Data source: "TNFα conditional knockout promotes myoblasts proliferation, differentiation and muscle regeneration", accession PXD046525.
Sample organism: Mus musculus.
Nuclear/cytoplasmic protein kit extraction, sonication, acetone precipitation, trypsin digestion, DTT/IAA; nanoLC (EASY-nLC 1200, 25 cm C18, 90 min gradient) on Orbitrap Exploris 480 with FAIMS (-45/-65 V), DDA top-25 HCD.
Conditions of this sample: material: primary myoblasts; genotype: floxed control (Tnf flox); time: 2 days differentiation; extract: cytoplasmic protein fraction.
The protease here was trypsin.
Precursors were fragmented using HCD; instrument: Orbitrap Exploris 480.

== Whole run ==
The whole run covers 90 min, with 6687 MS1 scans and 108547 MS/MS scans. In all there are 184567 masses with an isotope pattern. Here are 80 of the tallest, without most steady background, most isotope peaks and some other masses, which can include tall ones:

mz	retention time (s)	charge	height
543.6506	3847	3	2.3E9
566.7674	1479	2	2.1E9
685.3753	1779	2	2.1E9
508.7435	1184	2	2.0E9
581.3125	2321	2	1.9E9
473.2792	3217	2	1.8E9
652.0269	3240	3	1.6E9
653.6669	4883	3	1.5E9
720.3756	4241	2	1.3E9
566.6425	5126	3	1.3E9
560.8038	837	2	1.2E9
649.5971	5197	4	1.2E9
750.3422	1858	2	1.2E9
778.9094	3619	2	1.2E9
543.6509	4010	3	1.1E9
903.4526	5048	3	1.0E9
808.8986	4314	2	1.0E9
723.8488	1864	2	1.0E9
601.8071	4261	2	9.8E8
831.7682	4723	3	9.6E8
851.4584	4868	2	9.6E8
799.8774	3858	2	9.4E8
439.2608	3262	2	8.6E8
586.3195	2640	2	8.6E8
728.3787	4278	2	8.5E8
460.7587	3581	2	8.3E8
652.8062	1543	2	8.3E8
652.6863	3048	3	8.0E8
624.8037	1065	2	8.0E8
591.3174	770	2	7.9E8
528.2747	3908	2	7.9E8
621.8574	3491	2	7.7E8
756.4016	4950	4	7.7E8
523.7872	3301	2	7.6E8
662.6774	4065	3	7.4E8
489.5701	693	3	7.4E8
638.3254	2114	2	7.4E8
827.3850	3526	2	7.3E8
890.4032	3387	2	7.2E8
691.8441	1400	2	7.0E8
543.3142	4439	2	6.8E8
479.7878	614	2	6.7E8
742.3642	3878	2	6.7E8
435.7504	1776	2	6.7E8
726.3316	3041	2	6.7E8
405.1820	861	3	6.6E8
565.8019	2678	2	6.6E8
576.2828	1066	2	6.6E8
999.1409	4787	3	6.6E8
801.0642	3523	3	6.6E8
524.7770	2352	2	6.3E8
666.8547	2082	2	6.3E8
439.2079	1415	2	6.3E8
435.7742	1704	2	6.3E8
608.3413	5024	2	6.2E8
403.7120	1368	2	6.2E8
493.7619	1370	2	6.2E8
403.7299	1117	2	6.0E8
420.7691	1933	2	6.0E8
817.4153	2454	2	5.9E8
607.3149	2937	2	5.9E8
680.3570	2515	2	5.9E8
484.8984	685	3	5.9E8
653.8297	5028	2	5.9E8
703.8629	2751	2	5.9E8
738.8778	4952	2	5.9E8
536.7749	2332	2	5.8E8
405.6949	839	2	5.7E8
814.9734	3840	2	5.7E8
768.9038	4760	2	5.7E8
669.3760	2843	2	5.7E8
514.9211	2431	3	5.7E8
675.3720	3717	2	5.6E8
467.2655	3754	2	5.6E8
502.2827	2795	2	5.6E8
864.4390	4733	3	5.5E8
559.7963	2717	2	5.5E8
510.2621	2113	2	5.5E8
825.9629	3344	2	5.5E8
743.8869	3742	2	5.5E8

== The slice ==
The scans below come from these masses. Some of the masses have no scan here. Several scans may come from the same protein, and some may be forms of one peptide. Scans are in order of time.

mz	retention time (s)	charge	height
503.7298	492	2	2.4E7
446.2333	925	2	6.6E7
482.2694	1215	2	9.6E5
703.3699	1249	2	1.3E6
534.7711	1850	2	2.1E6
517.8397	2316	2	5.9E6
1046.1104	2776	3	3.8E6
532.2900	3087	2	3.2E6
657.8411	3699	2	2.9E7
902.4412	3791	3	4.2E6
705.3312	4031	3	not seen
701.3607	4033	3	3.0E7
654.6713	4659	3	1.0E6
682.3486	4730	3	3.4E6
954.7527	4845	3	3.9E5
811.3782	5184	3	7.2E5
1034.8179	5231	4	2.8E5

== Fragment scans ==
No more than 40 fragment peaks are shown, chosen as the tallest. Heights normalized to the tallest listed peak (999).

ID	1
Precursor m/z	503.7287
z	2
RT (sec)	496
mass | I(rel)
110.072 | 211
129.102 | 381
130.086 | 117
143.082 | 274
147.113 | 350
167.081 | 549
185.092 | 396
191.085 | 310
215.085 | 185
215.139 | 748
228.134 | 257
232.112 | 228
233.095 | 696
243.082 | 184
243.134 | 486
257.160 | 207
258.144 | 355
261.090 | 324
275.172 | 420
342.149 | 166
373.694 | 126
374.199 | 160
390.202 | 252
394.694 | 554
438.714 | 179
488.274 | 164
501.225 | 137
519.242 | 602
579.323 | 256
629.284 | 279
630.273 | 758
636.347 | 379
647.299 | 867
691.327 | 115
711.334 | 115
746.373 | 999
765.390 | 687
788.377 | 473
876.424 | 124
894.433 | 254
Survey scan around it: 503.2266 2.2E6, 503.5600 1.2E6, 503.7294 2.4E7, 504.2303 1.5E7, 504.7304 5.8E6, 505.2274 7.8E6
Annotated peaks: 147.113 is y1 +K, 275.172 is y2 +Q, 390.202 is y3 +D, 519.242 is y4 +E, 647.299 is y5 +Q, 746.373 is y6 +V, 373.694 is y6^2+, 261.090 is b2 +EM, 129.102 is y1-H2O, 130.086 is y1-NH3, 257.160 is y2-H2O, 258.144 is y2-NH3, 501.225 is y4-H2O, 629.284 is y5-H2O, 630.273 is y5-NH3, 243.082 is b2-H2O, 342.149 is b3-H2O, 233.095 is a2, 228.134 is internal VQ
Best candidate: EMVQEDQK
Match probability: 0.99
From: ADP-ribosylation factor-binding protein GGA1 (Gga1, Q8R0H9)

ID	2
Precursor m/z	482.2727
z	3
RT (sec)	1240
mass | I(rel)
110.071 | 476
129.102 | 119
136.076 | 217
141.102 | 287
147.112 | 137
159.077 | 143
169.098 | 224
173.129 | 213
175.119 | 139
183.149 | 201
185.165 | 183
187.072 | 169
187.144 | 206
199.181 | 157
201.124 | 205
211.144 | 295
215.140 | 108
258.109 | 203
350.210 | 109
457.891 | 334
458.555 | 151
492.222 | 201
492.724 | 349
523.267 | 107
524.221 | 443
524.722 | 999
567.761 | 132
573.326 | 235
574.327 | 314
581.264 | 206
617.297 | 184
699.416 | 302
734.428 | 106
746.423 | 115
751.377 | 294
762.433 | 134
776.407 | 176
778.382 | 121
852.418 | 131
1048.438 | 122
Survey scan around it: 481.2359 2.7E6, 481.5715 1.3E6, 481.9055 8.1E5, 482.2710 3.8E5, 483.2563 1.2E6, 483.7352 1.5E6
Annotated peaks: 175.119 is y1 +R, 699.416 is y6, 350.210 is y6^2+, 110.071 is H immonium
Best candidate: HGLITSHPSQVLR
Match probability: 0.60
From: Cell adhesion molecule-related/down-regulated by oncogenes (Cdon, Q32MD9), if the peptide is right

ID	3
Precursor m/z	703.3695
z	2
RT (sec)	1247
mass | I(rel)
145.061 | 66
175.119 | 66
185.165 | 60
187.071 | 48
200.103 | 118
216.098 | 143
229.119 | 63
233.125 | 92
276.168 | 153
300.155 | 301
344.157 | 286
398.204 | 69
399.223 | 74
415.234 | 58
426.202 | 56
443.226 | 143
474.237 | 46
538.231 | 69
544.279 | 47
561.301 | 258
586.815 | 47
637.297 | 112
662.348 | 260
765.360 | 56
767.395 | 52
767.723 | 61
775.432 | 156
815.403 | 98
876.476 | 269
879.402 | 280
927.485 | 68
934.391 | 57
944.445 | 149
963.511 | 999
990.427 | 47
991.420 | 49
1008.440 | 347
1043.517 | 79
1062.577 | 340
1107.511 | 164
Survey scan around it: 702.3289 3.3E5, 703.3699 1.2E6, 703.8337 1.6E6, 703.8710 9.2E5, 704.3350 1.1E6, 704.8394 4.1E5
Annotated peaks: 175.119 is y1 +R, 276.168 is y2 +T, 561.301 is y5 +PTS, 662.348 is y6 +T, 775.432 is y7 +I, 876.476 is y8 +T, 963.511 is y9 +S, 1062.577 is y10 +V, 145.061 is b2 +SG, 216.098 is b3 +A, 344.157 is b4 +Q, 443.226 is b5 +V, 586.815 is y11-H2O^2+, 426.202 is b5-NH3, 415.234 is a5, 200.103 is internal AQ, 300.155 is internal TPT
Best candidate: SGAQVSTITPTSTR
Match probability: 0.99
From: Prolow-density lipoprotein receptor-related protein 1 (Lrp1, Q91ZX7)

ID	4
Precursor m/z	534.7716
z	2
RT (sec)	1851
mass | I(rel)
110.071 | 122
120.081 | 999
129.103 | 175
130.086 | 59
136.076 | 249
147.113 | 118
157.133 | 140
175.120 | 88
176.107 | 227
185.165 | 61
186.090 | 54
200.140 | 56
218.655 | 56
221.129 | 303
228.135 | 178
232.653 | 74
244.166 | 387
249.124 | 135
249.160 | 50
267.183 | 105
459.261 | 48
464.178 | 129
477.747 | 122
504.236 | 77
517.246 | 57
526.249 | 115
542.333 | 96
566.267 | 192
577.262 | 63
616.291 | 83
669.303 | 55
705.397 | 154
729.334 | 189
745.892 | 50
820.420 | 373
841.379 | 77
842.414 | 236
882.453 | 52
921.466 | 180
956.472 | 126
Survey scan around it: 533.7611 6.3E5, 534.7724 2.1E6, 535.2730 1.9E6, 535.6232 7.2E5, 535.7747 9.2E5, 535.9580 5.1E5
Annotated peaks: 147.113 is y1 +K, 244.166 is y2 +P, 542.333 is y5 +GQI, 705.397 is y6 +Y, 820.420 is y7 +D, 921.466 is y8 +T, 249.124 is b2 +FT, 129.103 is y1-H2O, 130.086 is y1-NH3, 221.129 is a2, 464.178 is internal DYGQ, 120.081 is F immonium, 136.076 is Y immonium
Best candidate: FTDYGQIPK
Match probability: 0.99
From: Prolow-density lipoprotein receptor-related protein 1 (Lrp1, Q91ZX7)

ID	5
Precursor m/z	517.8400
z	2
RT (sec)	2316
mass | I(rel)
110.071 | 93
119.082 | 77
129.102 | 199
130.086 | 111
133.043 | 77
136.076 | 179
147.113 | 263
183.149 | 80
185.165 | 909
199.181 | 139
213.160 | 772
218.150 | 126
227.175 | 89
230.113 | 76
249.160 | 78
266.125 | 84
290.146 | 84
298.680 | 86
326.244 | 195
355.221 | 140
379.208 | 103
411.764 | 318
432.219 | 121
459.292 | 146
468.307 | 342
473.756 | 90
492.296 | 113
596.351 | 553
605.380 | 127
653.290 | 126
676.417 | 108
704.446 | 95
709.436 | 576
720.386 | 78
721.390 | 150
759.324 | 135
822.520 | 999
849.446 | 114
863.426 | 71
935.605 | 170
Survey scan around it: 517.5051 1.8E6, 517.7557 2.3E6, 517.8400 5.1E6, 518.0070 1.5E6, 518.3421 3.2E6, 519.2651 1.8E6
Annotated peaks: 147.113 is y1 +K, 218.150 is y2 +A, 459.292 is y4 +QL, 596.351 is y5 +H, 298.680 is y5^2+, 709.436 is y6 +L, 355.221 is y6^2+, 822.520 is y7 +L, 411.764 is y7^2+, 935.605 is y8 +L, 468.307 is y8^2+, 213.160 is b2 +VL, 326.244 is b3 +L, 704.446 is b6 +LHQ, 129.102 is y1-H2O, 130.086 is y1-NH3, 185.165 is a2, 199.181 is internal LL-CO, 227.175 is internal LL, 266.125 is internal HQ, 379.208 is internal LHQ, 492.296 is internal LLHQ, 110.071 is H immonium
Best candidate: VLLLHQLAK
Match probability: 0.99
From: Beta-1,3-glucosyltransferase (B3glct, Q8BHT6)

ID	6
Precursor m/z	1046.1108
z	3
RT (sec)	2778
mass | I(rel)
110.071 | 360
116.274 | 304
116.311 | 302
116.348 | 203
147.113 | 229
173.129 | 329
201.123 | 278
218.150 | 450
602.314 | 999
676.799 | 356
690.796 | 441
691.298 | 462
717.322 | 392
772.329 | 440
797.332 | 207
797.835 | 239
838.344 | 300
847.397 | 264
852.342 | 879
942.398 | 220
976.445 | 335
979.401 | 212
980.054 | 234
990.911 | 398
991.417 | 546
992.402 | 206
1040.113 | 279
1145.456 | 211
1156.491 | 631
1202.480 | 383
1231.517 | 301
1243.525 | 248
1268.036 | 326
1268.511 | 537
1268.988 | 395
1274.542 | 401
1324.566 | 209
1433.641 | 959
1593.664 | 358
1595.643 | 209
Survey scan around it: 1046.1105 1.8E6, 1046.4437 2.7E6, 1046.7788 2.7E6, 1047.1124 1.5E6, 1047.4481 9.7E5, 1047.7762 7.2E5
Annotated peaks: 147.113 is y1 +K, 218.150 is y2 +A, 602.314 is y6, 847.397 is y8 +NM, 976.445 is y9 +E, 1433.641 is y13, 717.322 is y13^2+, 1593.664 is y14 +C(cam), 797.332 is y14^2+, 990.911 is y17^2+ +SHY, 1274.542 is y22^2+, 979.401 is y25^3+ +EC(cam)V, 201.123 is b2 +SL, 942.398 is b8, 1156.491 is b10 +VD, 1243.525 is b11 +S, 690.796 is b12^2+ +H, 772.329 is b13^2+ +Y, 852.342 is b14^2+ +C(cam), 1145.456 is b19^2+, 1202.480 is b20^2+ +N, 173.129 is a2, 1040.113 is precursor-H2O^3+, 110.071 is H immonium, 691.298 is b12^2+ isotope, 797.835 is y14^2+ isotope, 991.417 is y17^2+ isotope
Best candidate: SLEC(cam)VSHEVDSHYC(cam)PSC(cam)LENMPSAEAK
Match probability: 0.99
From: Dynactin subunit 4 (Dctn4, Q8CBY8)

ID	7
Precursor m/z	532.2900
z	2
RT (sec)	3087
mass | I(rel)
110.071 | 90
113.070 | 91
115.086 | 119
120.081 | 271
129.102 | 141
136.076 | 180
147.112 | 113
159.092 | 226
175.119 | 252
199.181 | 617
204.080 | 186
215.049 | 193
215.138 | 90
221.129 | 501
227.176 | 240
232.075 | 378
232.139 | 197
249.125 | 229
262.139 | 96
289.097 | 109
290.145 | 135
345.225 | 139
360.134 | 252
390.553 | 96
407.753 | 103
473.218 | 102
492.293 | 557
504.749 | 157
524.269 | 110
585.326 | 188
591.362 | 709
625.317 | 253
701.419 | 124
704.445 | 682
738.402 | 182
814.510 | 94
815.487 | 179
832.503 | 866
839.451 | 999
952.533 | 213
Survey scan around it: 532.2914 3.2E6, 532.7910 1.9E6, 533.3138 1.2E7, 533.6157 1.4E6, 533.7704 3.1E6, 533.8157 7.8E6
Annotated peaks: 175.119 is y1 +R, 232.139 is y2 +G, 345.225 is y3 +I, 492.293 is y4 +F, 591.362 is y5 +V, 704.445 is y6 +L, 832.503 is y7 +Q, 232.075 is b2 +AC(cam), 360.134 is b3 +Q, 473.218 is b4 +L, 204.080 is a2, 289.097 is internal C(cam)Q, 120.081 is F immonium
Best candidate: AC(cam)QLVFIGR
Match probability: 0.99
From: Zinc-regulated GTPase metalloprotein activator 1 (Zng1, Q8VEH6)

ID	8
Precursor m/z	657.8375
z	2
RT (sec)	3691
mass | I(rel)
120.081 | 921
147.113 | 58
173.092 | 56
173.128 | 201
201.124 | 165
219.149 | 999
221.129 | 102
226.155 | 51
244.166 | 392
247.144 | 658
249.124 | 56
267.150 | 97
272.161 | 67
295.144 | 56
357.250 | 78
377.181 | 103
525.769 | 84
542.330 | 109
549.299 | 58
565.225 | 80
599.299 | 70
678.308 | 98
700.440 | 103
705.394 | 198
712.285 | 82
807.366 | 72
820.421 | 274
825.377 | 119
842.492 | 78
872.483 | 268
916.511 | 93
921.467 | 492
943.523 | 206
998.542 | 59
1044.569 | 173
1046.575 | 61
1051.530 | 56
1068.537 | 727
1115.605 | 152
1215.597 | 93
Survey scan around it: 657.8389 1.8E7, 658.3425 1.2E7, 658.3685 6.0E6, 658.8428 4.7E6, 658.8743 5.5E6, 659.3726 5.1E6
Relative to scan 4, this peptide measures about 246.13 Da heavier. Recurring here: that scan's y1, y2, y5, y6, y7 and y8.
Annotated peaks: 147.113 is y1 +K, 244.166 is y2 +P, 357.250 is y3 +I, 542.330 is y5 +GQ, 705.394 is y6 +Y, 820.421 is y7 +D, 921.467 is y8 +T, 1068.537 is y9 +F, 1215.597 is y10 +F, 247.144 is b2 +VF, 226.155 is y2-H2O, 525.769 is y9-H2O^2+, 599.299 is y10-H2O^2+, 219.149 is a2, 221.129 is internal FT-CO, 249.124 is internal FT, 267.150 is internal FF-CO, 295.144 is internal FF, 120.081 is F immonium
Best candidate: VFFTDYGQIPK
Match probability: 0.90
From: Prolow-density lipoprotein receptor-related protein 1 (Lrp1, Q91ZX7)

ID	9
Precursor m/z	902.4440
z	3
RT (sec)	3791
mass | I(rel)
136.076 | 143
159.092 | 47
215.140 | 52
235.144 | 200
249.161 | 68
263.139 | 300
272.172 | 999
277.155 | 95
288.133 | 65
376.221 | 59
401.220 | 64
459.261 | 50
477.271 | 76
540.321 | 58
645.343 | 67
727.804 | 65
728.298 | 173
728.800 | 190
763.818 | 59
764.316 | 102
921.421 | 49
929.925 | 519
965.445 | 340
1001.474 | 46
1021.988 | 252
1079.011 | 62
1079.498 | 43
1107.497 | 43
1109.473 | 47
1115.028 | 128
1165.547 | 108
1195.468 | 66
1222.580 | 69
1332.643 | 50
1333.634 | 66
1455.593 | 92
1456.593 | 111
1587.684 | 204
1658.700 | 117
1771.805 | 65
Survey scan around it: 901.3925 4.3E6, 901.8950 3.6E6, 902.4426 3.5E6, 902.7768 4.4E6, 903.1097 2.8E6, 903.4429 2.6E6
Annotated peaks: 272.172 is y2 +PR, 929.925 is y16^2+, 965.445 is y17^2+ +A, 1021.988 is y18^2+ +L, 1115.028 is y19^2+ +W, 1165.547 is y20^2+ +T, 263.139 is b2 +VY, 376.221 is b3 +L, 477.271 is b4 +T, 921.421 is y16-NH3^2+, 459.261 is b4-H2O, 645.343 is b5-H2O, 235.144 is a2, 215.140 is internal LT, 249.161 is internal YL-CO, 277.155 is internal YL, 288.133 is internal TW, 401.220 is internal LTW, 136.076 is Y immonium, 159.092 is W immonium
Best candidate: VYLTWLAPSEEDQATQETQKDPR
Match probability: 0.90
From: Beta-1,3-glucosyltransferase (B3glct, Q8BHT6)

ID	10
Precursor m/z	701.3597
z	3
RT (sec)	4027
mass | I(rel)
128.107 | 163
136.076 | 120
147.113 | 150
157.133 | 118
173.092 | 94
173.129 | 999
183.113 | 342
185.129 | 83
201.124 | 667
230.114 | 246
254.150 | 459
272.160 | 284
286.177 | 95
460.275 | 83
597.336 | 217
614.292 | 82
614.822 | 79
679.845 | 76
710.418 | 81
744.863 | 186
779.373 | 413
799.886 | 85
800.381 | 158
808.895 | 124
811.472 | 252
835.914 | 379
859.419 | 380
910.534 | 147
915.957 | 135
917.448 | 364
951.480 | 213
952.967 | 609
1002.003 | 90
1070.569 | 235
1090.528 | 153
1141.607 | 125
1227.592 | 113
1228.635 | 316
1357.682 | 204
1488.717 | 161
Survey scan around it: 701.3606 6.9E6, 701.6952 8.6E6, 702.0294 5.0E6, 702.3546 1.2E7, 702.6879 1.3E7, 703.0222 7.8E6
Annotated peaks: 147.113 is y1 +K, 460.275 is y4 +EAL, 597.336 is y5 +H, 710.418 is y6 +I, 811.472 is y7 +T, 910.534 is y8 +V, 1070.569 is y9 +C(cam), 1141.607 is y10 +A, 1228.635 is y11 +S, 614.822 is y11^2+, 1357.682 is y12 +E, 1488.717 is y13 +M, 744.863 is y13^2+, 808.895 is y14^2+ +Q, 859.419 is y15^2+ +T, 915.957 is y16^2+ +L, 951.480 is y17^2+ +A, 1002.003 is y18^2+ +T, 201.124 is b2 +VT, 272.160 is b3 +A, 799.886 is y14-H2O^2+, 800.381 is y14-NH3^2+, 183.113 is b2-H2O, 254.150 is b3-H2O, 173.129 is a2, 157.133 is internal AL-CO, 173.092 is internal TA, 185.129 is internal AL, 230.114 is internal TQ, 286.177 is internal TAL
Best candidate: VTALTQMESAC(cam)VTIHEALK
Match probability: 0.99
From: Transmembrane emp24 domain-containing protein 3 (Tmed3, Q78IS1)

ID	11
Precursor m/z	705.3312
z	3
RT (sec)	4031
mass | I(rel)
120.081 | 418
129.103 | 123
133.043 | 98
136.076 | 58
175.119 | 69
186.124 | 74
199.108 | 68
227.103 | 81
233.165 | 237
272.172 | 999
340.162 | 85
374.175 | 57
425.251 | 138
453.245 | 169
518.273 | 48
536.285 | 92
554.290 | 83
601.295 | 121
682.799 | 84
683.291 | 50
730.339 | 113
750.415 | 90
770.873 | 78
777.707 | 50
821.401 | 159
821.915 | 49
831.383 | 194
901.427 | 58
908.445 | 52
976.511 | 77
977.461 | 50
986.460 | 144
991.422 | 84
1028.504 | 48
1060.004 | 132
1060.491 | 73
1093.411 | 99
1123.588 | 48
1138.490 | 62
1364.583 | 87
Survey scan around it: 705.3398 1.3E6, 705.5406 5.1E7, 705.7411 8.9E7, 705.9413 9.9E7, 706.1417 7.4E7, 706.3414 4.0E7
Annotated peaks: 175.119 is y1 +R, 272.172 is y2 +P, 601.295 is y5 +DVD, 730.339 is y6 +E, 831.383 is y7 +T, 991.422 is y8 +C(cam), 1138.490 is y9 +F, 1364.583 is y11 +PE, 682.799 is y11^2+, 340.162 is b5, 453.245 is b6 +L, 554.290 is b7 +T, 750.415 is b9 +PV, 976.511 is b11 +PE, 1123.588 is b12 +F, 536.285 is b7-H2O, 425.251 is a6, 199.108 is internal TP, 227.103 is internal PE, 374.175 is internal PEF, 120.081 is F immonium, 133.043 is C(cam) immonium
Best candidate: GGGPALTPVPEFC(cam)TEDVDPR
Match probability: 0.90
From: Beta-1,3-glucosyltransferase (B3glct, Q8BHT6)

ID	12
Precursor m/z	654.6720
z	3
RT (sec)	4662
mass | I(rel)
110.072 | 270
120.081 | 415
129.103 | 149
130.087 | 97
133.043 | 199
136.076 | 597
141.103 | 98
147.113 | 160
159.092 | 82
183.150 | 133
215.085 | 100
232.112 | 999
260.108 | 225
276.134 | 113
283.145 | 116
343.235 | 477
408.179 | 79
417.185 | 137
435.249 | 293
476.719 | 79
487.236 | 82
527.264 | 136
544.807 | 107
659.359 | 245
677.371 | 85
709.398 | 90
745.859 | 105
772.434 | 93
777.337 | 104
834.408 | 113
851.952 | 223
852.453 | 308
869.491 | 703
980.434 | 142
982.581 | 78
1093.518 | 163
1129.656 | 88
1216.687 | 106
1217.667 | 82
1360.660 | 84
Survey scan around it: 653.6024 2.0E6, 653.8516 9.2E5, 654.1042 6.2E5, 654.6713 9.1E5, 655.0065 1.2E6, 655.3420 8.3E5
Annotated peaks: 147.113 is y1 +K, 343.235 is y3 +PV, 659.359 is y6 +C(cam)GV, 772.434 is y7 +L, 869.491 is y8 +P, 435.249 is y8^2+, 982.581 is y9 +L, 1129.656 is y10 +F, 1216.687 is y11 +S, 677.371 is y12^2+ +H, 851.952 is y15^2+ +TTF, 260.108 is b2 +C(cam)V, 417.185 is b7^2+, 980.434 is b8 +F, 1093.518 is b9 +L, 129.103 is y1-H2O, 130.087 is y1-NH3, 852.453 is y8-NH3, 408.179 is b7-H2O^2+, 133.043 is a1, 232.112 is a2, 527.264 is internal PLC(cam)GV, 110.072 is H immonium, 120.081 is F immonium
Best candidate: C(cam)VTTFHSFLPLC(cam)GVPVK
Match probability: 0.99
From: Beta-1,3-glucosyltransferase (B3glct, Q8BHT6)

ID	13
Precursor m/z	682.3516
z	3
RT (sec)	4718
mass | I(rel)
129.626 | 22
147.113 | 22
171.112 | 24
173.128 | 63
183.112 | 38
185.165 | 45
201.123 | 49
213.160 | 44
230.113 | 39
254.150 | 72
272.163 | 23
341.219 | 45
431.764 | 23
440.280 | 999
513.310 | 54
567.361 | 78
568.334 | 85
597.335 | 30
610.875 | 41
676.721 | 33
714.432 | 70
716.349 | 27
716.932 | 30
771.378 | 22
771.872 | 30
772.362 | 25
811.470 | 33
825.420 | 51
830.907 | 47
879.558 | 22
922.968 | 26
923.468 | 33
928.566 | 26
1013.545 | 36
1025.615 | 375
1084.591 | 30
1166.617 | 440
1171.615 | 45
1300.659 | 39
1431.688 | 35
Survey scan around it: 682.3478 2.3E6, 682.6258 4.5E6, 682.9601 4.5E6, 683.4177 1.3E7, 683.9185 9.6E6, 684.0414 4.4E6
Against scan 10, the neutral mass is about 57.02 Da lighter. Recurring here: that scan's b2, b3, y1, y5 and y7. Moved by the same mass: scan 10's y9 to 1013.545, y10 to 1084.591, y11 to 1171.615, y12 to 1300.659, y13 to 1431.688.
Annotated peaks: 147.113 is y1 +K, 597.335 is y5, 811.470 is y7 +TI, 1013.545 is y9 +CV, 1084.591 is y10 +A, 1171.615 is y11 +S, 1300.659 is y12 +E, 1431.688 is y13 +M, 716.349 is y13^2+, 830.907 is y15^2+ +TQ, 922.968 is y17^2+ +AL, 201.123 is b2 +VT, 272.163 is b3 +A, 771.378 is y14-H2O^2+, 771.872 is y14-NH3^2+, 183.112 is b2-H2O, 254.150 is b3-H2O, 173.128 is a2, 923.468 is y17^2+ isotope
Best candidate: VTALTQMESACVTIHEALK
Match probability: 0.99
From: Transmembrane emp24 domain-containing protein 3 (Tmed3, Q78IS1)

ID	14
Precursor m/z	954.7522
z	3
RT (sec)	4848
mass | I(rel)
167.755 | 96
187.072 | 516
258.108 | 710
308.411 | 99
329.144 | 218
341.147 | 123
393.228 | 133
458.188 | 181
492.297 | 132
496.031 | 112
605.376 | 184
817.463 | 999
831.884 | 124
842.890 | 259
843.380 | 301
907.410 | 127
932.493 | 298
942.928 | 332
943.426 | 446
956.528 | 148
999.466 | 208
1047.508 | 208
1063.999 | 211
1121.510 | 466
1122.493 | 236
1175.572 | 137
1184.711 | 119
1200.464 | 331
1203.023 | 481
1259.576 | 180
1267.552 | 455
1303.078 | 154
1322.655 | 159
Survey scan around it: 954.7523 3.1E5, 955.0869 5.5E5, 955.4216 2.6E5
Annotated peaks: 393.228 is y3 +AFR, 492.297 is y4 +V, 605.376 is y5 +I, 817.463 is y7 +PD, 932.493 is y8 +D, 1047.508 is y9 +D, 1175.572 is y10 +Q, 1322.655 is y11 +F, 831.884 is y14^2+ +PQD, 907.410 is y15^2+ +E(na), 942.928 is y16^2+ +A, 999.466 is y17^2+ +L, 1063.999 is y18^2+ +E, 1121.510 is y19^2+ +D, 1203.023 is y20^2+ +Y, 1267.552 is y21^2+ +E, 1303.078 is y22^2+ +A, 187.072 is b2 +DA, 258.108 is b3 +A, 329.144 is b4 +A, 458.188 is b5 +E, 1200.464 is b11, 341.147 is internal PQD, 943.426 is y16^2+ isotope
Best candidate: DAAAEYDELAEPQDFQDDPDIVAFR, carrying a sodium ion in place of a proton (+21.982 Da) at an undetermined site
Match probability: 0.90
From: Dynactin subunit 4 (Dctn4, Q8CBY8)

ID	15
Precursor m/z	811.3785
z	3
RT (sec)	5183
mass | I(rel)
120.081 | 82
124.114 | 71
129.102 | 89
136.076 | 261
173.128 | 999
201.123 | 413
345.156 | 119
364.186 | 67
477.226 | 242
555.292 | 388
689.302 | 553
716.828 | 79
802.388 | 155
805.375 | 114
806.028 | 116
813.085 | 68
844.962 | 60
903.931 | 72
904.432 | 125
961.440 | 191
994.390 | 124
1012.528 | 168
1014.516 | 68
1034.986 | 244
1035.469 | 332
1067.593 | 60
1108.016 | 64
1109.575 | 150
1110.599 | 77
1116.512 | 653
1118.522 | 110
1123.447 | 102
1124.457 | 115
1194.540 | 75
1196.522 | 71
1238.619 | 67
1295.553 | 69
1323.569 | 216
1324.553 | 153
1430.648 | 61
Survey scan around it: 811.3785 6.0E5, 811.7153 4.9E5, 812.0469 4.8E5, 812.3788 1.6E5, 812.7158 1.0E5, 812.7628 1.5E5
Annotated peaks: 477.226 is y4, 689.302 is y6 +PD, 345.156 is y6^2+, 802.388 is y7 +L, 1012.528 is y9 +PI, 1109.575 is y10 +P, 555.292 is y10^2+, 1238.619 is y11 +E, 716.828 is y13^2+ +GD(na), 903.931 is y16^2+ +FQV, 961.440 is y17^2+ +D, 1034.986 is y18^2+ +F, 1116.512 is y19^2+ +Y, 201.123 is b2 +TV, 364.186 is b3 +Y, 173.128 is a2, 805.375 is precursor-H2O^3+, 120.081 is F immonium, 136.076 is Y immonium, 904.432 is y16^2+ isotope
Best candidate: TVYFDFQVGDEPPILPDMGNR + a sodium ion in place of a proton (+21.982 Da) (site open)
Match probability: 0.90
From: Transmembrane emp24 domain-containing protein 3 (Tmed3, Q78IS1)

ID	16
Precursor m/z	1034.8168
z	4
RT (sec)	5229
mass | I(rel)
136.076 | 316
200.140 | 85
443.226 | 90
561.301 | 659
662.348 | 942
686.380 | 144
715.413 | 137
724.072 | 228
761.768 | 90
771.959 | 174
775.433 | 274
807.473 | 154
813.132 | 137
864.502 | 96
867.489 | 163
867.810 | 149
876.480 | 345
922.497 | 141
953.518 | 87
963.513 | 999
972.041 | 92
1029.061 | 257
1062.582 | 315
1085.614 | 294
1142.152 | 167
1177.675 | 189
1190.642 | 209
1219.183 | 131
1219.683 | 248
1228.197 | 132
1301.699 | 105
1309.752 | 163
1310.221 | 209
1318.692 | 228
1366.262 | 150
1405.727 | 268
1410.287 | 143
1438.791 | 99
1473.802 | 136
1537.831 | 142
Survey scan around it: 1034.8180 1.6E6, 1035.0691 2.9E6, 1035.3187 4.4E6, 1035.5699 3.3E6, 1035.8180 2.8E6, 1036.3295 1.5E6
Against scan 3, the neutral mass is about 2730.51 Da heavier. Shared peaks include that scan's y5, y6, y7, y8, y9 and y10.
Annotated peaks: 561.301 is y5, 662.348 is y6 +T, 775.433 is y7 +I, 876.480 is y8 +T, 963.513 is y9 +S, 1062.582 is y10 +V, 1190.642 is y11 +Q, 1318.692 is y13 +GA, 1405.727 is y14 +S, 200.140 is b2 +AK, 443.226 is b4 +NE, 715.413 is b13^2+, 771.959 is b14^2+ +I, 807.473 is b15^2+ +A, 864.502 is b16^2+ +N, 972.041 is b18^2+ +SQ, 1029.061 is b19^2+ +N, 686.380 is b19^3+, 1085.614 is b20^2+ +I, 724.072 is b20^3+, 1142.152 is b21^2+ +L, 761.768 is b21^3+, 1177.675 is b22^2+ +A, 1228.197 is b23^2+ +T, 1366.262 is b25^2+ +YL, 1473.802 is b28^2+ +SGA, 1537.831 is b29^2+ +Q, 1219.183 is b23-H2O^2+, 1219.683 is b23-NH3^2+, 136.076 is Y immonium
Best candidate: AKNEPVDRPPVLLIANSQNILATYLSGAQVSTITPTSTR
Match probability: 0.99
From: Prolow-density lipoprotein receptor-related protein 1 (Lrp1, Q91ZX7)

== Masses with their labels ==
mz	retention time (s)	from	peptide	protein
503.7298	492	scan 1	EMVQEDQK	Gga1
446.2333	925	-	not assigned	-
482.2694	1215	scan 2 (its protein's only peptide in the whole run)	HGLITSHPSQVLR (uncertain)	Cdon, if the peptide is right (rests on one peptide)
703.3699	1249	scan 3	SGAQVSTITPTSTR	Lrp1
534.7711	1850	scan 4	FTDYGQIPK	Lrp1
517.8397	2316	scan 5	VLLLHQLAK	B3glct
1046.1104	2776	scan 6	SLEC(cam)VSHEVDSHYC(cam)PSC(cam)LENMPSAEAK	Dctn4
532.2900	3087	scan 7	AC(cam)QLVFIGR	Zng1
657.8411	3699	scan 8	VFFTDYGQIPK	Lrp1
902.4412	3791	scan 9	VYLTWLAPSEEDQATQETQKDPR	B3glct
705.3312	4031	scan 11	GGGPALTPVPEFC(cam)TEDVDPR	B3glct
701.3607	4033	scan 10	VTALTQMESAC(cam)VTIHEALK	Tmed3
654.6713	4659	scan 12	C(cam)VTTFHSFLPLC(cam)GVPVK	B3glct
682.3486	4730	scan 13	VTALTQMESACVTIHEALK	Tmed3
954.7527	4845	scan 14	DAAAEYDELAEPQDFQDDPDIVAFR with a sodium ion in place of a proton (+21.982 Da) (unlocalised)	Dctn4
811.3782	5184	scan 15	TVYFDFQVGDEPPILPDMGNR and a sodium ion in place of a proton (+21.982 Da), position not fixed by the fragments	Tmed3
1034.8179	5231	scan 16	AKNEPVDRPPVLLIANSQNILATYLSGAQVSTITPTSTR	Lrp1

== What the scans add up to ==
- Scans 3, 4, 8 and 16: 4 peptides of Prolow-density lipoprotein receptor-related protein 1 (Lrp1, Q91ZX7). These scans cover residues 191-229 and 338-348 of its 4545 residues.
- Scans 5, 9, 11 and 12: 4 peptides of Beta-1,3-glucosyltransferase (B3glct, Q8BHT6). These scans cover residues 86-94, 220-256 and 464-486 of its 489 residues.
- Scans 6 and 14: 2 peptides of Dynactin subunit 4 (Dctn4, Q8CBY8). These scans cover residues 38-64 and 378-402 of its 467 residues.
- Scans 10, 13 and 15: 2 peptides of Transmembrane emp24 domain-containing protein 3 (Tmed3, Q78IS1). These scans cover residues 117-156 of its 221 residues.